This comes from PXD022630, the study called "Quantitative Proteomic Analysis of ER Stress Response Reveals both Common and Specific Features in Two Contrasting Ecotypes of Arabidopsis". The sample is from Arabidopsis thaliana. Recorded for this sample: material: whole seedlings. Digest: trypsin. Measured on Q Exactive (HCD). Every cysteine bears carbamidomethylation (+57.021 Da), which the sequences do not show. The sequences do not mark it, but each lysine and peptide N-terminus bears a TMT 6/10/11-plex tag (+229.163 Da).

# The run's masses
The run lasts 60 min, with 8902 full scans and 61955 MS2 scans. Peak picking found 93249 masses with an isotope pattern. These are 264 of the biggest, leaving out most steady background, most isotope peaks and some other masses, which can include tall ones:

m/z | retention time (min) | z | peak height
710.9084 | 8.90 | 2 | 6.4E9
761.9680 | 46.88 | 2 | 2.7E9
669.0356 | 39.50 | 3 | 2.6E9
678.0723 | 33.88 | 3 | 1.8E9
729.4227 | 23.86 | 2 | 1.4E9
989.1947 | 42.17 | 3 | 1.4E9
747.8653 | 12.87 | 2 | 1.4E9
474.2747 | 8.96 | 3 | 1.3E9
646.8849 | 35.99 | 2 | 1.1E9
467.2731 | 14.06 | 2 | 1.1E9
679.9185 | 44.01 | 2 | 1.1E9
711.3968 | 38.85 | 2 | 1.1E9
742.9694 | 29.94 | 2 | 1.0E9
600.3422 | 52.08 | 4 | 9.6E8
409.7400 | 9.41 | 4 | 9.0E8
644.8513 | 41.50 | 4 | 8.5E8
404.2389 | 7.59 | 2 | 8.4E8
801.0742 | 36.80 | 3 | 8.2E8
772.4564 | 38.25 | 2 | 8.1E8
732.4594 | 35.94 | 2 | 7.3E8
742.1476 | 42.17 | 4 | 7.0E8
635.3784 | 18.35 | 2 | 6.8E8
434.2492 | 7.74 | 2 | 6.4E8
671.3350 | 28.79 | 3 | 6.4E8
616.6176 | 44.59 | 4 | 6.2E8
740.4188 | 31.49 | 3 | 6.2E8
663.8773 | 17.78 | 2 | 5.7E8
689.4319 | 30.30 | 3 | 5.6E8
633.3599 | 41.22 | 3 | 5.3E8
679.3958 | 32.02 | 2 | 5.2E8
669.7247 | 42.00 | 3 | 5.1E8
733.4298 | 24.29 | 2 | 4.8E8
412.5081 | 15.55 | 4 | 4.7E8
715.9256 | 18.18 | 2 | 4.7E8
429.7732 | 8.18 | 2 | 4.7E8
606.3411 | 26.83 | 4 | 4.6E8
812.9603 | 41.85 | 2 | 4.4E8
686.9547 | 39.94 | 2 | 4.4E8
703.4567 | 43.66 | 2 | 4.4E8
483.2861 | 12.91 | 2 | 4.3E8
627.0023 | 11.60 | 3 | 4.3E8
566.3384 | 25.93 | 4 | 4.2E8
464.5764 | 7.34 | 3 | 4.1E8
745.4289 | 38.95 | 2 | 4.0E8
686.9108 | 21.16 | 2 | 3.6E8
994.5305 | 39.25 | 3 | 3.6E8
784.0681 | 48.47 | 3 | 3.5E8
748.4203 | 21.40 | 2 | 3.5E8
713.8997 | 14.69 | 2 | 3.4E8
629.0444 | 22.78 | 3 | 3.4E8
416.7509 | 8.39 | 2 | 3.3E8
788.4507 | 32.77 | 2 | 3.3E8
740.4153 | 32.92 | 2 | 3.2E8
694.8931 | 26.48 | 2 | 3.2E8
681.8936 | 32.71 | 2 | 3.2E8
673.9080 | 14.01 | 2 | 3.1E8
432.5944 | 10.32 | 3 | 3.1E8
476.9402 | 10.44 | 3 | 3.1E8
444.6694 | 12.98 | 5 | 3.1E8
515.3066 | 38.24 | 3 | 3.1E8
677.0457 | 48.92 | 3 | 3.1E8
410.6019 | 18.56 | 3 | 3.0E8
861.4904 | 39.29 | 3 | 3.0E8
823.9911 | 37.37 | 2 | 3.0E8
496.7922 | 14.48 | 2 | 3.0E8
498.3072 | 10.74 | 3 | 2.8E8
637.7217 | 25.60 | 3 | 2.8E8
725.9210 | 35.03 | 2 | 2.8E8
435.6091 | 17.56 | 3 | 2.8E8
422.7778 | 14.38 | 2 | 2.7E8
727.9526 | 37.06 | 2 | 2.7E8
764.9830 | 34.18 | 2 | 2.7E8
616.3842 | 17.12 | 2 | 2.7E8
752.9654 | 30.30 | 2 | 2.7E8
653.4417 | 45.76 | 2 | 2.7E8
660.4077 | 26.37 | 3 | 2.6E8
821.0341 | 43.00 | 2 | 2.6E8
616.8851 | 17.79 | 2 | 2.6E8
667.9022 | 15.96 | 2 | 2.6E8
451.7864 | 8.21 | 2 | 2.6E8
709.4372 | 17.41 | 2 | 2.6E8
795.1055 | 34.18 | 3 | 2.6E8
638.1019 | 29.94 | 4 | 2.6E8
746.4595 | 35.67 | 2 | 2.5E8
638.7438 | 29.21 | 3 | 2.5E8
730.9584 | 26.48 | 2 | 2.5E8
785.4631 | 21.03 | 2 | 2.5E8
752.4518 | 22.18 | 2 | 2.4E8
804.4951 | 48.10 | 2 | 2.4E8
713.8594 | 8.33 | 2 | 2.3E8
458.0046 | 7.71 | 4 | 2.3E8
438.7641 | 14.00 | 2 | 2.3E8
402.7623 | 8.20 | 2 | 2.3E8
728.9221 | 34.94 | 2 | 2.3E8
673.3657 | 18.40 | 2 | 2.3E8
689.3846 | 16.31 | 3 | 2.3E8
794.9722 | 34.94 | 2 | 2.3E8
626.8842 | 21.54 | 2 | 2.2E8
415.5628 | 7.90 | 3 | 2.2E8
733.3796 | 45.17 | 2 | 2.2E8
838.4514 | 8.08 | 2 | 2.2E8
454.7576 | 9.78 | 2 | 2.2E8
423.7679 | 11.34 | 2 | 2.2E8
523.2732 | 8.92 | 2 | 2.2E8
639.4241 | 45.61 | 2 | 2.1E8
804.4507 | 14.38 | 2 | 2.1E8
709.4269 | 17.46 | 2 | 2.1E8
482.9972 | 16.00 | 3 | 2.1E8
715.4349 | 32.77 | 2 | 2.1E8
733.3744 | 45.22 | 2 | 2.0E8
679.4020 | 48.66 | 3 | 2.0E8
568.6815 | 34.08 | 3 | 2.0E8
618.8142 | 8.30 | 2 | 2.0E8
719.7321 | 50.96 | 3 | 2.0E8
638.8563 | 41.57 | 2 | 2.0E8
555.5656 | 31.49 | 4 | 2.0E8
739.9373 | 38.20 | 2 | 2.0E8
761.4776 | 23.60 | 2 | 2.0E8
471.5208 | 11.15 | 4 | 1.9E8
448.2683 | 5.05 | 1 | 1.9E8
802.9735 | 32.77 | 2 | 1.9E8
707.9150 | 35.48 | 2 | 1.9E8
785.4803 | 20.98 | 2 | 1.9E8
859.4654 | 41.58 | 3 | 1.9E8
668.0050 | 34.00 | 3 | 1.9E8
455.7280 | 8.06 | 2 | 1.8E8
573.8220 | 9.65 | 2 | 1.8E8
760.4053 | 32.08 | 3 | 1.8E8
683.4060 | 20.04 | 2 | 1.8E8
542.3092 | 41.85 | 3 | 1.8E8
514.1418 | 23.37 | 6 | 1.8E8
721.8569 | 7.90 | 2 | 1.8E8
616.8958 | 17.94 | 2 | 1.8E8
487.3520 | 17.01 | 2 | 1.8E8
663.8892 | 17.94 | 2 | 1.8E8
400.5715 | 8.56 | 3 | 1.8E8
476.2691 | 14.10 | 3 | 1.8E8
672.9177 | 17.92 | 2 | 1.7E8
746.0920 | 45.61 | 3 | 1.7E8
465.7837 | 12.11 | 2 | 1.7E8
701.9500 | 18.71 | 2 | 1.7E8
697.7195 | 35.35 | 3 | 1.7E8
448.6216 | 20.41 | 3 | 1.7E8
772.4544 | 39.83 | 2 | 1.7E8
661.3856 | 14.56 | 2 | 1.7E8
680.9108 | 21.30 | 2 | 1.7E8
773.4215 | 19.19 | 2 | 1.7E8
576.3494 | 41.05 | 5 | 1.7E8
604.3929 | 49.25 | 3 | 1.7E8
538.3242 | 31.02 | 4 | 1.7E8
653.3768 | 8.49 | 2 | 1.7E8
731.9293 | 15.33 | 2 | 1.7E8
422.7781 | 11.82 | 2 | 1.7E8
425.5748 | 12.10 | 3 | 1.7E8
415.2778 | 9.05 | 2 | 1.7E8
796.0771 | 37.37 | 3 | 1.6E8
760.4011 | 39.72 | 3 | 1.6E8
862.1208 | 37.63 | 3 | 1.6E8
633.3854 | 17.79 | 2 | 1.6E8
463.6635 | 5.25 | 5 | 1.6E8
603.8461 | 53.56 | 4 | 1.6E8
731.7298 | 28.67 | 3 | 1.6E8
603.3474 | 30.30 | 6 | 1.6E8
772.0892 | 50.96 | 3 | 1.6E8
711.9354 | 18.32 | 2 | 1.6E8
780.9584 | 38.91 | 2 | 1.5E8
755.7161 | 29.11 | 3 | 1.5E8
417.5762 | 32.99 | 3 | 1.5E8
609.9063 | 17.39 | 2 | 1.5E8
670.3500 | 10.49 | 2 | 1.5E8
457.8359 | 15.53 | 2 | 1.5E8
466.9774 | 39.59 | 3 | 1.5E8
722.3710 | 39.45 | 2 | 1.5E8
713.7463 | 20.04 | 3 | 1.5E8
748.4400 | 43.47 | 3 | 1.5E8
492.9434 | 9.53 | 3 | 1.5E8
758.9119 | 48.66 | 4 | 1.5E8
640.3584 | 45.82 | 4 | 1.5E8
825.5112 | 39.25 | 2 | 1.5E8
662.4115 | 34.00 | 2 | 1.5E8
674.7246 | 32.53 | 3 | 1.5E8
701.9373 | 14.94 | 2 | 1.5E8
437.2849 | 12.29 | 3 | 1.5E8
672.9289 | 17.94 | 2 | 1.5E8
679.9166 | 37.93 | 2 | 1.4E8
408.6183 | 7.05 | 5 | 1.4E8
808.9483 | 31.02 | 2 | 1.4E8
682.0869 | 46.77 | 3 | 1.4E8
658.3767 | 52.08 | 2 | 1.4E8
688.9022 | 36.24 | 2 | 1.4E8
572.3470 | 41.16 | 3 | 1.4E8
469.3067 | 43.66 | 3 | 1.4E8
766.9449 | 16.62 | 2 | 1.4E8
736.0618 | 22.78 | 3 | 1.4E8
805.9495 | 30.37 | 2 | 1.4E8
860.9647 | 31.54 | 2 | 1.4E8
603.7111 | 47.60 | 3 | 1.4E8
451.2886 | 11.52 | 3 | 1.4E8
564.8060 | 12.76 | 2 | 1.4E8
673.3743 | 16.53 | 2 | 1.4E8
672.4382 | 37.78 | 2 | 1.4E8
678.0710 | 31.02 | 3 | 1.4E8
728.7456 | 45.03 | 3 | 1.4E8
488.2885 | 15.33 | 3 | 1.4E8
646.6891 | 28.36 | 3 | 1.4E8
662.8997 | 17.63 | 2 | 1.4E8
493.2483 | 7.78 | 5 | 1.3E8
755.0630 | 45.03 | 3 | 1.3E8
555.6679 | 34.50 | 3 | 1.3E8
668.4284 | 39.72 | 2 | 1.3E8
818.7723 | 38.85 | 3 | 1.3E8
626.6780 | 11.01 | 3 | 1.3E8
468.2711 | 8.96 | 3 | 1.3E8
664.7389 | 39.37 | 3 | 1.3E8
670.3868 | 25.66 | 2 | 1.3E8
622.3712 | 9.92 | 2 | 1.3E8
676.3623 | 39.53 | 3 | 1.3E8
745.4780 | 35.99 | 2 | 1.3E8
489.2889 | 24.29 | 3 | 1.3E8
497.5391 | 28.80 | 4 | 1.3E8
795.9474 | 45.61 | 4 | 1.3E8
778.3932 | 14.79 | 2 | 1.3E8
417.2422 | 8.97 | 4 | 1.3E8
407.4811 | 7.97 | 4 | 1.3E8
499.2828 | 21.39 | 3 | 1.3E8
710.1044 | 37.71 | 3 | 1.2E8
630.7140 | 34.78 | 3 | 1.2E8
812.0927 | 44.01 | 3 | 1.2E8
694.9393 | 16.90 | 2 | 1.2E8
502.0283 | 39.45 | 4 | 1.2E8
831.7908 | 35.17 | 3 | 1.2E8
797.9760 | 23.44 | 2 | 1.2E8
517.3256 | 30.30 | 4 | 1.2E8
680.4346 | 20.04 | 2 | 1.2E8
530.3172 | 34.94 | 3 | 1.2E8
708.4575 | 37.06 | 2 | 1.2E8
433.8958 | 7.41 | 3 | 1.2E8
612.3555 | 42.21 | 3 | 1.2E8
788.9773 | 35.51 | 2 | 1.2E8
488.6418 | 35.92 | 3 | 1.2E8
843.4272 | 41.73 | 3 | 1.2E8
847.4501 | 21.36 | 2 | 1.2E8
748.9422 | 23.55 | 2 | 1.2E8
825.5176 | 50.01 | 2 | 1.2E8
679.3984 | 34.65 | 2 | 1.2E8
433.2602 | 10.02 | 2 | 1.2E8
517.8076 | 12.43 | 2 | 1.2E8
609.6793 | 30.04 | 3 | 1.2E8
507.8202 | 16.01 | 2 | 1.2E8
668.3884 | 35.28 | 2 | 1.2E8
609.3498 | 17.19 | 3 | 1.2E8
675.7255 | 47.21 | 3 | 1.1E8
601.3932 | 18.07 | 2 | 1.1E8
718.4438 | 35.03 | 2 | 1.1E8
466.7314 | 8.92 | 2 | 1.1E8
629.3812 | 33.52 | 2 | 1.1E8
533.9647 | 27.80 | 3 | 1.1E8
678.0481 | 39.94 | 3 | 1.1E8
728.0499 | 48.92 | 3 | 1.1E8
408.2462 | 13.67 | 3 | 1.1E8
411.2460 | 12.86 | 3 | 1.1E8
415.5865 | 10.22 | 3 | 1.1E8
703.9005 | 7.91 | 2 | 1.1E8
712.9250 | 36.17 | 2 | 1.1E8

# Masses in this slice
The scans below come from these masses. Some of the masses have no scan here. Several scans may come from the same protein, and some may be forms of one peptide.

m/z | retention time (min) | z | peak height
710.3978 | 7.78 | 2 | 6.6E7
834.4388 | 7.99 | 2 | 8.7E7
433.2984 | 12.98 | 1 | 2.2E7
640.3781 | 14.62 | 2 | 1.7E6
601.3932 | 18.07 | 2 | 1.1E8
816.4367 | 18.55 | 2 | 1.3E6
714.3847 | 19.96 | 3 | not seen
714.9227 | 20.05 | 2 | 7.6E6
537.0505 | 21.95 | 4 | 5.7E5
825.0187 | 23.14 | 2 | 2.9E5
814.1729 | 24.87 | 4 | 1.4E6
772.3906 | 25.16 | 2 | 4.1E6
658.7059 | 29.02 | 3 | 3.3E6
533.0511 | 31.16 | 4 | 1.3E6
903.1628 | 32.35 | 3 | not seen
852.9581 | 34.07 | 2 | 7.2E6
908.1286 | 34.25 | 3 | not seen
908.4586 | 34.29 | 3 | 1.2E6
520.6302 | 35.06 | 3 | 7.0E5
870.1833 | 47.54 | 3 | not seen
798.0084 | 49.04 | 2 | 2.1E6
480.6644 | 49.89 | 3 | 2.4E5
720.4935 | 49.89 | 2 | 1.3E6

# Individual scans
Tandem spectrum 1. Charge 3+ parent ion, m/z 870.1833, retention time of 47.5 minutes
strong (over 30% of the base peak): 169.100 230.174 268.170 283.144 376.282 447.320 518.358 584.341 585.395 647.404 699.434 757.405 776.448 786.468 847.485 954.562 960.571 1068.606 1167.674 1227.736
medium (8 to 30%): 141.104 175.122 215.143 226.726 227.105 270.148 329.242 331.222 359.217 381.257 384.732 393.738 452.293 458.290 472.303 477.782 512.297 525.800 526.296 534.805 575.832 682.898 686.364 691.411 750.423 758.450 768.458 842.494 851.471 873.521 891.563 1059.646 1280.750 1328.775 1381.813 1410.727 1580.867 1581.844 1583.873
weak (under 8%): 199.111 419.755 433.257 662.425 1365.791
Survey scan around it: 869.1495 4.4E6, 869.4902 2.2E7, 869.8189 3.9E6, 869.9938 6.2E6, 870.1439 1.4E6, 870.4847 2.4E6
Interpretation: ELINSPANVLTPAVLAEEAAK (0.99)
Peak annotations: [(376.282, "y1"), (447.320, "y2"), (518.358, "y3"), (647.404, "y4"), (776.448, "y5"), (847.485, "y6"), (960.571, "y7"), (1059.646, "y8"), (1227.736, "y10"), (1328.775, "y11"), (359.217, "b1"), (472.303, "b2"), (585.395, "b3"), (699.434, "b4"), (786.468, "b5"), (954.562, "b7"), (1068.606, "b8"), (1167.674, "b9"), (1280.750, "b10"), (1381.813, "b11"), (768.458, "b5-H2O"), (331.222, "a1"), (141.104, "int PA-CO"), (169.100, "int PA"), (199.111, "int TP"), (215.143, "int LT"), (268.170, "int PAV"), (270.148, "int TPA"), (283.144, "int PAN"), (381.257, "int PAVL"), (452.293, "int PAVLA"), (230.174, "whole tag")]

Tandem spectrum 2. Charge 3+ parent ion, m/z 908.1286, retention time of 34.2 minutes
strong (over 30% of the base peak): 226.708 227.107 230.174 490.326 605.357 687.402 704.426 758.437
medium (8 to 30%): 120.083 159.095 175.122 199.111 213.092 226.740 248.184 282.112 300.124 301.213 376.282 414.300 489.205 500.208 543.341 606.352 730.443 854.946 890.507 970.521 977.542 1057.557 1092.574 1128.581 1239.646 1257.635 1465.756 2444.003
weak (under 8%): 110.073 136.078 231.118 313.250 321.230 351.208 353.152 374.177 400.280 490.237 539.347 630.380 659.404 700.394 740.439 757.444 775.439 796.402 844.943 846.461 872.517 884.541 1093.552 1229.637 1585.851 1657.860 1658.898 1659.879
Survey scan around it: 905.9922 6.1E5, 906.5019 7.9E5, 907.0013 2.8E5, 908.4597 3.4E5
Interpretation: AIESGAPDSAEPEFDSWVDNK (0.99)
Peak annotations: [(376.282, "y1"), (490.326, "y2"), (605.357, "y3"), (704.426, "y4"), (890.507, "y5"), (977.542, "y6"), (1092.574, "y7"), (1239.646, "y8"), (1465.756, "y10"), (301.213, "b1"), (414.300, "b2"), (543.341, "b3"), (630.380, "b4"), (687.402, "b5"), (758.437, "b6"), (970.521, "b8"), (1057.557, "b9"), (1128.581, "b10"), (1257.635, "b11"), (659.404, "a5"), (730.443, "a6"), (1229.637, "a11"), (199.111, "int EP-CO"), (213.092, "int PD"), (227.107, "int EP"), (282.112, "int PDS-H2O"), (300.124, "int PDS"), (374.177, "int PEF"), (489.205, "int PEFD"), (500.208, "int PDSAE"), (120.083, "immonium F"), (159.095, "immonium W"), (230.174, "whole tag"), (606.352, "y3 iso1")]

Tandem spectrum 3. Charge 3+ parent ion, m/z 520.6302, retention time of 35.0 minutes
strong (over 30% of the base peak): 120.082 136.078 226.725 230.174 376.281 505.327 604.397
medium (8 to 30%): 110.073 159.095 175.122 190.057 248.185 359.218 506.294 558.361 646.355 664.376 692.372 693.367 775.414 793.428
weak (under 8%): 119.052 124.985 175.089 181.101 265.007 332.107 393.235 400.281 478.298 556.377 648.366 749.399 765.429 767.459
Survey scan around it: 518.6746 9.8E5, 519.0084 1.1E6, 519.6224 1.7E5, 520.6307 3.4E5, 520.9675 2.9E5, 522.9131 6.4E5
Interpretation: EFWTYVEK (0.98)
Peak annotations: [(376.281, "y1"), (505.327, "y2"), (604.397, "y3"), (767.459, "y4"), (359.218, "b1"), (506.294, "b2"), (692.372, "b3"), (793.428, "b4"), (775.414, "b4-H2O"), (478.298, "a2"), (664.376, "a3"), (765.429, "a4"), (120.082, "immonium F"), (136.078, "immonium Y"), (159.095, "immonium W"), (230.174, "whole tag"), (693.367, "b3 iso1")]

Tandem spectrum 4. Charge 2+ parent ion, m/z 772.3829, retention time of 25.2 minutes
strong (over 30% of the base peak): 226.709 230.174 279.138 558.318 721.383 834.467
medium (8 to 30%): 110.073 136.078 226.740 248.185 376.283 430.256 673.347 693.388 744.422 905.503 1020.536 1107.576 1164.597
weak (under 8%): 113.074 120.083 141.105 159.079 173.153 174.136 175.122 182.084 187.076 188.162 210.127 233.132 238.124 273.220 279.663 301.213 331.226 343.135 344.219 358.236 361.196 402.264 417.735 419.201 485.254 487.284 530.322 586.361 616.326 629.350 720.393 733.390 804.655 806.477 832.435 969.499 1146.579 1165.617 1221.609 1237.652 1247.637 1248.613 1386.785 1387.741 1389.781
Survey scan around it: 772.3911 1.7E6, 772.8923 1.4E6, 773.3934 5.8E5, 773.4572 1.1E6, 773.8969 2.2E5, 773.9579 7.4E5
Interpretation: AEQYLADSGTPY (0.99)
Peak annotations: [(182.084, "y1"), (279.138, "y2"), (301.213, "b1"), (430.256, "b2"), (558.318, "b3"), (721.383, "b4"), (834.467, "b5"), (905.503, "b6"), (1020.536, "b7"), (1107.576, "b8"), (1164.597, "b9"), (419.201, "y4-H2O"), (1146.579, "b9-H2O"), (1247.637, "b10-H2O"), (1248.613, "b10-NH3"), (273.220, "a1"), (402.264, "a2"), (530.322, "a3"), (693.388, "a4"), (806.477, "a5"), (159.079, "int GT"), (187.076, "int AD"), (136.078, "immonium Y"), (230.174, "whole tag"), (1165.617, "b9 iso1")]

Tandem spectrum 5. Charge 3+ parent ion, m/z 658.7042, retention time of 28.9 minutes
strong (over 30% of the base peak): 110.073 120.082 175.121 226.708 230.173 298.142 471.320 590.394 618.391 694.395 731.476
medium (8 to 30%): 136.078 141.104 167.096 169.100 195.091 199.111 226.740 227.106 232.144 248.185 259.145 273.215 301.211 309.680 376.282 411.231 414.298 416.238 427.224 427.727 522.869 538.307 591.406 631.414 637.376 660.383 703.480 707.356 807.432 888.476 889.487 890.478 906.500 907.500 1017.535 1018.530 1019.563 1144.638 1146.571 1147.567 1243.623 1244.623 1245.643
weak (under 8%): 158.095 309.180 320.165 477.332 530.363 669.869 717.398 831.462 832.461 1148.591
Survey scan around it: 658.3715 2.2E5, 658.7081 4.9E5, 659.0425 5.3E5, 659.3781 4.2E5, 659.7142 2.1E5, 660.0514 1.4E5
Interpretation: ALGFLPEEGHGVYVTR (0.99)
Peak annotations: [(175.121, "y1"), (538.307, "y4"), (637.376, "y5"), (694.395, "y6"), (831.462, "y7"), (416.238, "y7++"), (888.476, "y8"), (1017.535, "y9"), (1146.571, "y10"), (1243.623, "y11"), (301.211, "b1"), (414.298, "b2"), (471.320, "b3"), (618.391, "b4"), (731.476, "b5"), (158.095, "y1-NH3"), (259.145, "y2-NH3"), (273.215, "a1"), (590.394, "a4"), (703.480, "a5"), (167.096, "int GH-CO"), (195.091, "int GH"), (199.111, "int PE-CO"), (227.106, "int PE"), (320.165, "int GVY"), (110.073, "immonium H"), (120.082, "immonium F"), (136.078, "immonium Y"), (230.173, "whole tag"), (591.406, "a4 iso1"), (832.461, "y7 iso1"), (1147.567, "y10 iso1")]

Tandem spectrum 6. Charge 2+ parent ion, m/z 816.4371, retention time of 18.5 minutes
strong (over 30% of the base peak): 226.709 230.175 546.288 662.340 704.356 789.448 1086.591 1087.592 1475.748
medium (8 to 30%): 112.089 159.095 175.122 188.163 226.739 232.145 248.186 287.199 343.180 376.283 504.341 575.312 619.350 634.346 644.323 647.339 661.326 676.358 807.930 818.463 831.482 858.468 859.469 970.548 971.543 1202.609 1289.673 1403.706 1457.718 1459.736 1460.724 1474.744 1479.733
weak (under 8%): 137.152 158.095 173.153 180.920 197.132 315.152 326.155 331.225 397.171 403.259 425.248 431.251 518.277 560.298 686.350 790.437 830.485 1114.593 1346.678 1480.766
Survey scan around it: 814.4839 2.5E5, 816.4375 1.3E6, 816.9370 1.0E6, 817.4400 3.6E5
Interpretation: GGSSGSPVIDWQGR (0.99)
Peak annotations: [(175.122, "y1"), (232.145, "y2"), (546.288, "y4"), (661.326, "y5"), (970.548, "y8"), (1114.593, "y10"), (287.199, "b1"), (431.251, "b3"), (518.277, "b4"), (575.312, "b5"), (662.340, "b6"), (858.468, "b8"), (971.543, "b9"), (1086.591, "b10"), (1457.718, "b13"), (158.095, "y1-NH3"), (343.180, "y3-NH3"), (644.323, "b6-H2O"), (403.259, "a3"), (634.346, "a6"), (807.930, "p-NH3++"), (425.248, "int PVID"), (112.089, "immonium R-NH3"), (159.095, "immonium W"), (230.175, "whole tag")]

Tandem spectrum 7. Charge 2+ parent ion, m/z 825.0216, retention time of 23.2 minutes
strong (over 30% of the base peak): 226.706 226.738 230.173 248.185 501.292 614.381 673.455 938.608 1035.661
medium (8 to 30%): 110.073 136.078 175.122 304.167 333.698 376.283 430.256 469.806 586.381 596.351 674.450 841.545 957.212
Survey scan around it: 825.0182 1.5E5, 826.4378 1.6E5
Interpretation: EAALPPPAPVTK (0.98)
Peak annotations: [(376.283, "y1"), (673.455, "y4"), (841.545, "y6"), (938.608, "y7"), (469.806, "y7++"), (1035.661, "y8"), (430.256, "b2"), (501.292, "b3"), (614.381, "b4"), (586.381, "a4"), (230.173, "whole tag"), (674.450, "y4 iso1")]

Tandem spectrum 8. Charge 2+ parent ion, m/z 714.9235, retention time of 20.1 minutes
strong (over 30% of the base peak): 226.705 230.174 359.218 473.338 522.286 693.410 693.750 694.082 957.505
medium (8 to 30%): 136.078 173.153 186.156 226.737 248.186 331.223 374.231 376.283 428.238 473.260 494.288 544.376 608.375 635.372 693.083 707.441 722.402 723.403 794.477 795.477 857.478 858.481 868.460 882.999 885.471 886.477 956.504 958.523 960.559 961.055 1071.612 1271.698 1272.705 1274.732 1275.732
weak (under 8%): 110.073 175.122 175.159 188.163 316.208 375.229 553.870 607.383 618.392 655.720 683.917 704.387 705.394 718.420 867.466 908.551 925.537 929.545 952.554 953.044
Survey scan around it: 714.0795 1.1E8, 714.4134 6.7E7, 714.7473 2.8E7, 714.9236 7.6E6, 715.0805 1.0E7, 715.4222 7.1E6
Interpretation: EYISYAPK (0.99)
Peak annotations: [(376.283, "y1"), (473.338, "y2"), (544.376, "y3"), (707.441, "y4"), (794.477, "y5"), (359.218, "b1"), (522.286, "b2"), (635.372, "b3"), (722.402, "b4"), (885.471, "b5"), (956.504, "b6"), (704.387, "b4-H2O"), (867.466, "b5-H2O"), (331.223, "a1"), (494.288, "a2"), (857.478, "a5"), (136.078, "immonium Y"), (230.174, "whole tag")]

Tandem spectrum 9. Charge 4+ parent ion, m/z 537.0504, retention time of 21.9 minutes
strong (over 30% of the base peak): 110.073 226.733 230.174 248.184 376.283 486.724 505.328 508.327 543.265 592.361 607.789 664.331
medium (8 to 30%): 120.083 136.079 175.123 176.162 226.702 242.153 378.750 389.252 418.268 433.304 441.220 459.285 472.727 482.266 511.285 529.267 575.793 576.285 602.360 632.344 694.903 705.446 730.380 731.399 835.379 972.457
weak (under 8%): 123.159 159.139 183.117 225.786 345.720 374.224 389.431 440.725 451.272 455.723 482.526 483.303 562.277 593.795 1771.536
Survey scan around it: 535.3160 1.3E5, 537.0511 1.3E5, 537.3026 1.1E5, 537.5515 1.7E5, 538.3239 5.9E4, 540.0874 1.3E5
Interpretation: M[Oxidation]SNPCHIELILSEK (0.99)
Peak annotations: [(376.283, "y1"), (505.328, "y2"), (592.361, "y3"), (705.446, "y4"), (835.379, "b5"), (486.724, "b6++"), (543.265, "b7++"), (607.789, "b8++"), (664.331, "b9++"), (110.073, "immonium H"), (230.174, "whole tag")]

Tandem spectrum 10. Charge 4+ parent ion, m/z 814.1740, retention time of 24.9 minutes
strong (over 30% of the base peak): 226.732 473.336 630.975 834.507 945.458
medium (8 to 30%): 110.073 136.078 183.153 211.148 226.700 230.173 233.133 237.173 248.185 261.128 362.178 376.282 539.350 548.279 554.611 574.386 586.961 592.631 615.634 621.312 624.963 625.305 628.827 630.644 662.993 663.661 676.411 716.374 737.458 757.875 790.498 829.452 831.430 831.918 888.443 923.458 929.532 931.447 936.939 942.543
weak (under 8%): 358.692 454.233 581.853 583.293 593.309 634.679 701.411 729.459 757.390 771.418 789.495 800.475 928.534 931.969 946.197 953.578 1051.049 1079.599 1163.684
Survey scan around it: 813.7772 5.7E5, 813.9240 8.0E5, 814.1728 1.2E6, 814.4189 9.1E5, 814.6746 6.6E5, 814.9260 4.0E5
Interpretation: GTCPALIHTHDNDNNPLMSTPYTPK via the M+1 peak (0.98)
Peak annotations: [(376.282, "y1"), (473.336, "y2"), (237.173, "y2++"), (574.386, "y3"), (737.458, "y4"), (834.507, "y5"), (548.279, "b3"), (716.374, "b5"), (829.452, "b6"), (942.543, "b7"), (1079.599, "b8"), (554.611, "b13+++"), (888.443, "b14++"), (592.631, "b14+++"), (945.458, "b15++"), (630.644, "b15+++"), (662.993, "b16+++"), (936.939, "b15-NH3++"), (183.153, "int PL-CO"), (211.148, "int PL"), (233.133, "int PY-CO"), (261.128, "int PY"), (362.178, "int TPY"), (110.073, "immonium H"), (136.078, "immonium Y"), (230.173, "whole tag"), (630.975, "b15+++ iso1")]

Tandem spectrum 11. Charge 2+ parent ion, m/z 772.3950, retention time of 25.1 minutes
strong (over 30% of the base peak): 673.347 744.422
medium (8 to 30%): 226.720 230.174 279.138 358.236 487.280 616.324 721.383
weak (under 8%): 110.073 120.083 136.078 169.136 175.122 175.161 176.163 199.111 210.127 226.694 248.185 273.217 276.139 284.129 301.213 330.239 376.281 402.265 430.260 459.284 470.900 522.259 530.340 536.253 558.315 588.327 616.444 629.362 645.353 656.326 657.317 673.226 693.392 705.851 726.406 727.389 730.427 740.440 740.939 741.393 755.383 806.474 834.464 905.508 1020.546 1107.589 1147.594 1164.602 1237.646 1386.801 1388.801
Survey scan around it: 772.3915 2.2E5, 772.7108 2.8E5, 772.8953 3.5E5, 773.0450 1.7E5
Same precursor as scan 4 and at about the same time. The peaks in common include scan 4's b3, b4, b5, b6, b7, b8, b9 and y2.
Interpretation: AEQYLADSGTPY (0.99)
Peak annotations: [(279.138, "y2"), (301.213, "b1"), (430.260, "b2"), (558.315, "b3"), (721.383, "b4"), (834.464, "b5"), (905.508, "b6"), (1020.546, "b7"), (1107.589, "b8"), (1164.602, "b9"), (1147.594, "b9-NH3"), (273.217, "a1"), (402.265, "a2"), (530.340, "a3"), (693.392, "a4"), (806.474, "a5"), (136.078, "immonium Y"), (230.174, "whole tag")]

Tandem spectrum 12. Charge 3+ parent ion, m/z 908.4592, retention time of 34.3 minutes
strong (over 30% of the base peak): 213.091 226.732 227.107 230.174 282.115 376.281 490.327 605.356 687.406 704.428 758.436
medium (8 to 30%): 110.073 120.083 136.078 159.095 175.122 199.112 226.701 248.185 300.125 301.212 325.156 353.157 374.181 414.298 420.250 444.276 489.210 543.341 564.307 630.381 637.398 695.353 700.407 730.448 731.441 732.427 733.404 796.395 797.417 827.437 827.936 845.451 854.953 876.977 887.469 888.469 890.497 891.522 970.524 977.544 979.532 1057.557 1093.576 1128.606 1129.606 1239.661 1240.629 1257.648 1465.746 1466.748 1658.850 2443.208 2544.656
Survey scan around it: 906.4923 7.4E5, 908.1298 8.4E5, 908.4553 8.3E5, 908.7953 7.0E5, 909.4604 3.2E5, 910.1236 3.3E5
Interpretation: AIESGAPDSAEPEFDSWVDNK via the M+1 peak (0.99)
Peak annotations: [(376.281, "y1"), (490.327, "y2"), (605.356, "y3"), (704.428, "y4"), (890.497, "y5"), (977.544, "y6"), (1239.661, "y8"), (1465.746, "y10"), (301.212, "b1"), (414.298, "b2"), (543.341, "b3"), (630.381, "b4"), (687.406, "b5"), (758.436, "b6"), (970.524, "b8"), (1057.557, "b9"), (1128.606, "b10"), (1257.648, "b11"), (730.448, "a6"), (199.112, "int EP-CO"), (213.091, "int PD"), (227.107, "int EP"), (282.115, "int PDS-H2O"), (300.125, "int PDS"), (374.181, "int PEF"), (489.210, "int PEFD"), (120.083, "immonium F"), (159.095, "immonium W"), (230.174, "whole tag"), (731.441, "a6 iso1"), (1129.606, "b10 iso1"), (1466.748, "y10 iso1")]

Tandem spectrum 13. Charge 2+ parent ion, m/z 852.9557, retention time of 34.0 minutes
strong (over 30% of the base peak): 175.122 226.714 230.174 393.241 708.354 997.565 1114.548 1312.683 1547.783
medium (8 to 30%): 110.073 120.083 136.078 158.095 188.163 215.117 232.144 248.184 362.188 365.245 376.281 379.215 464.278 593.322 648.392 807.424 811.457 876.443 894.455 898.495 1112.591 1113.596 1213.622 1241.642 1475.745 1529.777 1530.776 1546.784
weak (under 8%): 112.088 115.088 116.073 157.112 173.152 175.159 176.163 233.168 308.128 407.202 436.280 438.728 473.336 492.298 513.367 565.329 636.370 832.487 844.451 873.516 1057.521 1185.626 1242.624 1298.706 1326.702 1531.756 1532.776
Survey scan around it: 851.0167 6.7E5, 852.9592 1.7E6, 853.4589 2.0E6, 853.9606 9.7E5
Interpretation: YAEDVSYGVIFGR (0.99)
Peak annotations: [(175.122, "y1"), (232.144, "y2"), (379.215, "y3"), (492.298, "y4"), (648.392, "y6"), (811.457, "y7"), (898.495, "y8"), (997.565, "y9"), (1112.591, "y10"), (1241.642, "y11"), (1312.683, "y12"), (393.241, "b1"), (464.278, "b2"), (593.322, "b3"), (708.354, "b4"), (807.424, "b5"), (894.455, "b6"), (1057.521, "b7"), (1114.548, "b8"), (1213.622, "b9"), (1326.702, "b10"), (1530.776, "b12"), (157.112, "y1-H2O"), (158.095, "y1-NH3"), (215.117, "y2-NH3"), (362.188, "y3-NH3"), (876.443, "b6-H2O"), (365.245, "a1"), (436.280, "a2"), (565.329, "a3"), (1185.626, "a9"), (1298.706, "a10"), (844.451, "p-NH3++"), (308.128, "int SYG"), (407.202, "int VSYG"), (112.088, "immonium R-NH3"), (120.083, "immonium F"), (136.078, "immonium Y"), (230.174, "whole tag"), (1113.596, "y10 iso1"), (1531.756, "b12 iso1"), (1532.776, "b12 iso2")]

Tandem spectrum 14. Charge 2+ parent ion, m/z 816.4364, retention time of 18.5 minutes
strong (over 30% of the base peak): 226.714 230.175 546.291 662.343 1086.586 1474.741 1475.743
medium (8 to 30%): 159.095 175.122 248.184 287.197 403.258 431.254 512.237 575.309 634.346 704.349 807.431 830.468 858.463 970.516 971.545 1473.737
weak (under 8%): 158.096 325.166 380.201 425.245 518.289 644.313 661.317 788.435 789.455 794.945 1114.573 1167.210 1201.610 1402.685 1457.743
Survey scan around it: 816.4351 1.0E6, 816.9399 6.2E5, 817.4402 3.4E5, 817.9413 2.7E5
Same precursor as scan 6 and at about the same time. The peaks in common include scan 6's b8, b9, b10, b13, y1, y4, y5 and y10.
Interpretation: GGSSGSPVIDWQGR (0.99)
Peak annotations: [(175.122, "y1"), (546.291, "y4"), (661.317, "y5"), (970.516, "y8"), (1114.573, "y10"), (1201.610, "y11"), (287.197, "b1"), (431.254, "b3"), (518.289, "b4"), (575.309, "b5"), (662.343, "b6"), (858.463, "b8"), (971.545, "b9"), (1086.586, "b10"), (1457.743, "b13"), (158.096, "y1-NH3"), (403.258, "a3"), (634.346, "a6"), (830.468, "a8"), (807.431, "p-H2O++"), (425.245, "int PVID"), (159.095, "immonium W"), (230.175, "whole tag")]

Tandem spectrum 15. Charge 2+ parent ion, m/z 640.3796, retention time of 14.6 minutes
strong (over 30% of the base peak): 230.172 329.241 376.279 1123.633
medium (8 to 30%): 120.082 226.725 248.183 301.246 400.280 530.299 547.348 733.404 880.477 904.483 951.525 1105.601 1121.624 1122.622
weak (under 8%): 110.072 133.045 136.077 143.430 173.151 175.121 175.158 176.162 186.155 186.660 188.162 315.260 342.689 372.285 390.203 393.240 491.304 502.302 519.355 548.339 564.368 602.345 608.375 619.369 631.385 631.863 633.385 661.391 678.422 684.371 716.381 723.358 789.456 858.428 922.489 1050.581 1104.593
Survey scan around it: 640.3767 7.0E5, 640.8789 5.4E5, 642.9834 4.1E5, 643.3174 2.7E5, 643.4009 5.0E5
Interpretation: VAFNQDK (0.99)
Peak annotations: [(376.279, "y1"), (491.304, "y2"), (619.369, "y3"), (733.404, "y4"), (880.477, "y5"), (951.525, "y6"), (329.241, "b1"), (400.280, "b2"), (547.348, "b3"), (661.391, "b4"), (789.456, "b5"), (904.483, "b6"), (602.345, "y3-NH3"), (716.381, "y4-NH3"), (301.246, "a1"), (372.285, "a2"), (519.355, "a3"), (631.385, "p-H2O++"), (631.863, "p-NH3++"), (120.082, "immonium F"), (230.172, "whole tag")]

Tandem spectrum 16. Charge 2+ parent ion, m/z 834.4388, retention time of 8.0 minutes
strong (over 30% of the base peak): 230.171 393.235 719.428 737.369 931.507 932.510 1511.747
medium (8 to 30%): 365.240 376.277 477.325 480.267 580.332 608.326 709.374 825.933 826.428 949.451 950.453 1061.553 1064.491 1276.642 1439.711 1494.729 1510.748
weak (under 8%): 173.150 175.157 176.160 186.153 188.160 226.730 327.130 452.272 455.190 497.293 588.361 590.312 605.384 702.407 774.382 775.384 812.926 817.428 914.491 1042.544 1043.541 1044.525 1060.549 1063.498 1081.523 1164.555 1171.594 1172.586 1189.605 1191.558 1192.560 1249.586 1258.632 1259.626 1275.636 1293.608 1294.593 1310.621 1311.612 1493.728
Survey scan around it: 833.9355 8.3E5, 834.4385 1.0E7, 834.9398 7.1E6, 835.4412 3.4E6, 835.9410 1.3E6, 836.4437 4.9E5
Interpretation: YSQEPDNQTK (0.90)
Peak annotations: [(376.277, "y1"), (477.325, "y2"), (605.384, "y3"), (719.428, "y4"), (931.507, "y6"), (1060.549, "y7"), (1275.636, "y9"), (393.235, "b1"), (480.267, "b2"), (608.326, "b3"), (737.369, "b4"), (949.451, "b6"), (1063.498, "b7"), (1191.558, "b8"), (588.361, "y3-NH3"), (702.407, "y4-NH3"), (817.428, "y5-NH3"), (1042.544, "y7-H2O"), (590.312, "b3-H2O"), (365.240, "a1"), (452.272, "a2"), (580.332, "a3"), (709.374, "a4"), (327.130, "int PDN"), (455.190, "int PDNQ"), (230.171, "whole tag")]

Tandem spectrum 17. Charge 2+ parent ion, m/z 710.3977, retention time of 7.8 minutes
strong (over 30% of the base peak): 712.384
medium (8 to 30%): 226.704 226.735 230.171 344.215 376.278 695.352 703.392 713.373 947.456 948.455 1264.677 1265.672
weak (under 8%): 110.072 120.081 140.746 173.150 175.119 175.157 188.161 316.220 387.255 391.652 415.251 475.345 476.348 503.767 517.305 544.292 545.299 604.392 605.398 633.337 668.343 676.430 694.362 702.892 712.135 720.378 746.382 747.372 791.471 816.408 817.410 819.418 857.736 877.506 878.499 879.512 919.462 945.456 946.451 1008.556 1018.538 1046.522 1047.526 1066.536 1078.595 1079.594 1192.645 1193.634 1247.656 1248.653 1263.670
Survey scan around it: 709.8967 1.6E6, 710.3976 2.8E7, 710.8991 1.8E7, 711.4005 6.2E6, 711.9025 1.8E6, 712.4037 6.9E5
Interpretation: NAESNAEVK (0.90)
Peak annotations: [(376.278, "y1"), (475.345, "y2"), (604.392, "y3"), (344.215, "b1"), (415.251, "b2"), (544.292, "b3"), (816.408, "b6"), (945.456, "b7"), (316.220, "a1"), (387.255, "a2"), (230.171, "whole tag")]

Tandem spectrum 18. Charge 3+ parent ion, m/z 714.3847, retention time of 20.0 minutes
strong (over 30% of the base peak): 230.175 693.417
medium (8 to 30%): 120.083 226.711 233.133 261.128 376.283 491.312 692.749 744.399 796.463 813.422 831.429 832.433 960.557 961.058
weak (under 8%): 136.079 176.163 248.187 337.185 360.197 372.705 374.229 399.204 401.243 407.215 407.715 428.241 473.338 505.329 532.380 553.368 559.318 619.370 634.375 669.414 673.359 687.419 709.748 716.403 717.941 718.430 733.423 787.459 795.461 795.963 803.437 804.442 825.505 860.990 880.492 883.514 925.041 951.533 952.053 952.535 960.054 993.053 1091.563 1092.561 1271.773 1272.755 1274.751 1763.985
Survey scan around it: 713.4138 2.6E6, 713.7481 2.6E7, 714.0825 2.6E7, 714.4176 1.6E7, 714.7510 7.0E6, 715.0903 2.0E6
Relative to scan 15, this peptide measures about 861.39 Da heavier. The peaks in common include that scan's y1, y2, y3, y5 and y6.
Interpretation: SQNNASPYVAFNQDK (0.99)
Peak annotations: [(376.283, "y1"), (491.312, "y2"), (619.370, "y3"), (733.423, "y4"), (880.492, "y5"), (951.533, "y6"), (559.318, "b3"), (673.359, "b4"), (744.399, "b5"), (831.429, "b6"), (1091.563, "b8"), (716.403, "y4-NH3"), (428.241, "b2-NH3"), (813.422, "b6-H2O"), (803.437, "a6"), (360.197, "int PYV"), (120.083, "immonium F"), (136.079, "immonium Y"), (230.175, "whole tag"), (804.442, "a6 iso1"), (832.433, "b6 iso1"), (952.535, "y6 iso1")]

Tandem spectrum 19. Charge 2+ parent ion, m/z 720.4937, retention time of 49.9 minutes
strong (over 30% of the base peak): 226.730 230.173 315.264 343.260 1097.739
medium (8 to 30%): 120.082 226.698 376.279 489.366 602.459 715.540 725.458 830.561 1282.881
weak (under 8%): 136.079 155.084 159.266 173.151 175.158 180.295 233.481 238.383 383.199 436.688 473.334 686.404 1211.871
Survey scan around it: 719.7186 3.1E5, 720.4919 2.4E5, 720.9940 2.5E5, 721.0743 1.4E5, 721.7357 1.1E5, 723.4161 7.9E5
Interpretation: IPGIDILLK (0.98)
Peak annotations: [(376.279, "y1"), (489.366, "y2"), (602.459, "y3"), (715.540, "y4"), (830.561, "y5"), (1097.739, "y8"), (343.260, "b1"), (725.458, "b5"), (315.264, "a1"), (155.084, "int PG"), (383.199, "int PGID"), (230.173, "whole tag")]

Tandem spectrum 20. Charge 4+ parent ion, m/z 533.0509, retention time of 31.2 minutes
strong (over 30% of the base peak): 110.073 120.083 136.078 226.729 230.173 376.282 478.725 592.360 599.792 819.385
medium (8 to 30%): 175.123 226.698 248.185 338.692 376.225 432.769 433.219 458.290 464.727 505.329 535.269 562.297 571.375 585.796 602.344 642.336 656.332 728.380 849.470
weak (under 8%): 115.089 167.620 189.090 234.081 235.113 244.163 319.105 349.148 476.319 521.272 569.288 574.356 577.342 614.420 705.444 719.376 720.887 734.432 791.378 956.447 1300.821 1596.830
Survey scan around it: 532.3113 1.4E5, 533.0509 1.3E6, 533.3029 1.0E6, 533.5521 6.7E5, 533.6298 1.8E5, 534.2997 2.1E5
Compared with scan 9, the neutral mass is about 16.00 Da lighter. Recurring here: that scan's y1, y2, y3 and y4. Moved by the same mass, divided by the ion's charge: that scan's b5 to 819.385, b6++ to 478.725, b7++ to 535.269, b8++ to 599.792, b9++ to 656.332.
Interpretation: MSNPCHIELILSEK (0.99)
Peak annotations: [(376.282, "y1"), (505.329, "y2"), (592.360, "y3"), (705.444, "y4"), (562.297, "b3"), (819.385, "b5"), (956.447, "b6"), (478.725, "b6++"), (535.269, "b7++"), (599.792, "b8++"), (656.332, "b9++"), (244.163, "y2-H2O++"), (574.356, "y3-H2O"), (791.378, "a5"), (110.073, "immonium H"), (230.173, "whole tag")]

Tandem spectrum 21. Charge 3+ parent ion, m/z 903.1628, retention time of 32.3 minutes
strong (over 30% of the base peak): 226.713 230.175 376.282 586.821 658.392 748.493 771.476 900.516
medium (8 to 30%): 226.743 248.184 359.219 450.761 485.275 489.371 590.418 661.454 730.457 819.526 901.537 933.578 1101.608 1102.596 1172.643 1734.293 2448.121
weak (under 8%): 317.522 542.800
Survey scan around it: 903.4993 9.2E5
Interpretation: EWLLESNASSSAAAQNASATIK (0.99)
Peak annotations: [(376.282, "y1"), (489.371, "y2"), (590.418, "y3"), (661.454, "y4"), (748.493, "y5"), (819.526, "y6"), (933.578, "y7"), (359.219, "b1"), (658.392, "b3"), (771.476, "b4"), (900.516, "b5"), (1101.608, "b7"), (1172.643, "b8"), (230.175, "whole tag"), (1102.596, "b7 iso1")]

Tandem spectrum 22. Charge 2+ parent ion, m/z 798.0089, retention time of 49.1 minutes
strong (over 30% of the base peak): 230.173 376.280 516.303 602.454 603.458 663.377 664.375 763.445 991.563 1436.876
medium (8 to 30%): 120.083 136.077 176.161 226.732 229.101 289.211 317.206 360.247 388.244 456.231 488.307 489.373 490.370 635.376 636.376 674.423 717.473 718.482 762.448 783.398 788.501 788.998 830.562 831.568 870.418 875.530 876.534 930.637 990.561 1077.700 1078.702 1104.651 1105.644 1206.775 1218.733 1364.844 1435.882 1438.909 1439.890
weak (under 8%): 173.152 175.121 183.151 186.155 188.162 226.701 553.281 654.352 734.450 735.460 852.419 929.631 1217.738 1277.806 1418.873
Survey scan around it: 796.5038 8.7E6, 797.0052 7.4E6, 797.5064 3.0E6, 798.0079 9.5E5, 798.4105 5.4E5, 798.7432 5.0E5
Interpretation: SAQFVLDLLK via the M+3 peak (0.99)
Peak annotations: [(376.280, "y1"), (489.373, "y2"), (602.454, "y3"), (717.473, "y4"), (830.562, "y5"), (929.631, "y6"), (317.206, "b1"), (388.244, "b2"), (516.303, "b3"), (663.377, "b4"), (762.448, "b5"), (875.530, "b6"), (990.561, "b7"), (289.211, "a1"), (360.247, "a2"), (488.307, "a3"), (635.376, "a4"), (734.450, "a5"), (120.083, "immonium F"), (230.173, "whole tag"), (490.370, "y2 iso1"), (603.458, "y3 iso1"), (636.376, "a4 iso1"), (664.375, "b4 iso1"), (718.482, "y4 iso1"), (735.460, "a5 iso1"), (763.445, "b5 iso1"), (831.568, "y5 iso1"), (876.534, "b6 iso1"), (930.637, "y6 iso1"), (991.563, "b7 iso1")]

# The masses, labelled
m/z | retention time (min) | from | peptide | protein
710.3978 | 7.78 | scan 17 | NAESNAEVK | RPL17B (or a close relative)
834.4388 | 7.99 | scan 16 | YSQEPDNQTK | RPL17B
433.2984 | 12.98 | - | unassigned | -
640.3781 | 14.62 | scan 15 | VAFNQDK | HAT
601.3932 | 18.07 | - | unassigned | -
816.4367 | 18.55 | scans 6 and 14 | GGSSGSPVIDWQGR | DEGP7
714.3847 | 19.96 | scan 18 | SQNNASPYVAFNQDK | HAT
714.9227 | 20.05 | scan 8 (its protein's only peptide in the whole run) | EYISYAPK | PDF1A (rests on one peptide)
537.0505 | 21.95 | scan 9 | M[Oxidation]SNPCHIELILSEK | RPL17B (or a close relative)
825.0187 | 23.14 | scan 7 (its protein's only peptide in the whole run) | EAALPPPAPVTK | T17J13.100 (rests on one peptide)
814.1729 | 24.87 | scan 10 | GTCPALIHTHDNDNNPLMSTPYTPK via the M+1 peak | HAT
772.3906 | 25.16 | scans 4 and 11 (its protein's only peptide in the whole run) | AEQYLADSGTPY | At5g02240 (rests on one peptide)
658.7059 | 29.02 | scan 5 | ALGFLPEEGHGVYVTR | DEGP7
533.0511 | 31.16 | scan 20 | MSNPCHIELILSEK | RPL17B (or a close relative)
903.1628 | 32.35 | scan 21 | EWLLESNASSSAAAQNASATIK | HAT
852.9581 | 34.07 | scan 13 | YAEDVSYGVIFGR | LAP1
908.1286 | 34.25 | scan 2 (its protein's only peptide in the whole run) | AIESGAPDSAEPEFDSWVDNK | tRNA pseudouridine(55) synthase (Q9LY83) (rests on one peptide)
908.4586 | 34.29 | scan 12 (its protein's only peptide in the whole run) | AIESGAPDSAEPEFDSWVDNK via the M+1 peak | tRNA pseudouridine(55) synthase (Q9LY83) (rests on one peptide)
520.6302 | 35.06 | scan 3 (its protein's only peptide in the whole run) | EFWTYVEK | FIE (rests on one peptide)
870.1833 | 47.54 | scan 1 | ELINSPANVLTPAVLAEEAAK | LAP1
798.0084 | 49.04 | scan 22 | SAQFVLDLLK via the M+3 peak | RPL17B (or a close relative)
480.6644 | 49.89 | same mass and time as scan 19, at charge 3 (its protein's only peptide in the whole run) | IPGIDILLK | GLX2-1 (rests on one peptide)
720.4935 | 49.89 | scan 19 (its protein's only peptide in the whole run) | IPGIDILLK | GLX2-1 (rests on one peptide)

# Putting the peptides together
- Scans 1 and 13: 2 peptides of Leucine aminopeptidase 1 (LAP1, P30184). These scans cover residues 194-227 of its 520 residues.
- Scans 5, 6 and 14: 2 peptides of Protease Do-like 7 (DEGP7, Q8RY22). These scans cover residues 203-216 and 991-1006 of its 1097 residues.
- Scans 9, 16, 17, 20 and 22: 4 peptides of Large ribosomal subunit protein uL22y (RPL17B, P51413). These scans cover residues 4-13, 88-106 and 141-154 of its 175 residues. 3 of the peptides could also come from a close relative.
- Scans 10, 15, 18 and 21: 4 peptides of Zinc finger BED domain-containing protein DAYSLEEPER (HAT, Q9M2N5). These scans cover residues 116-140, 150-164 and 672-693 of its 696 residues.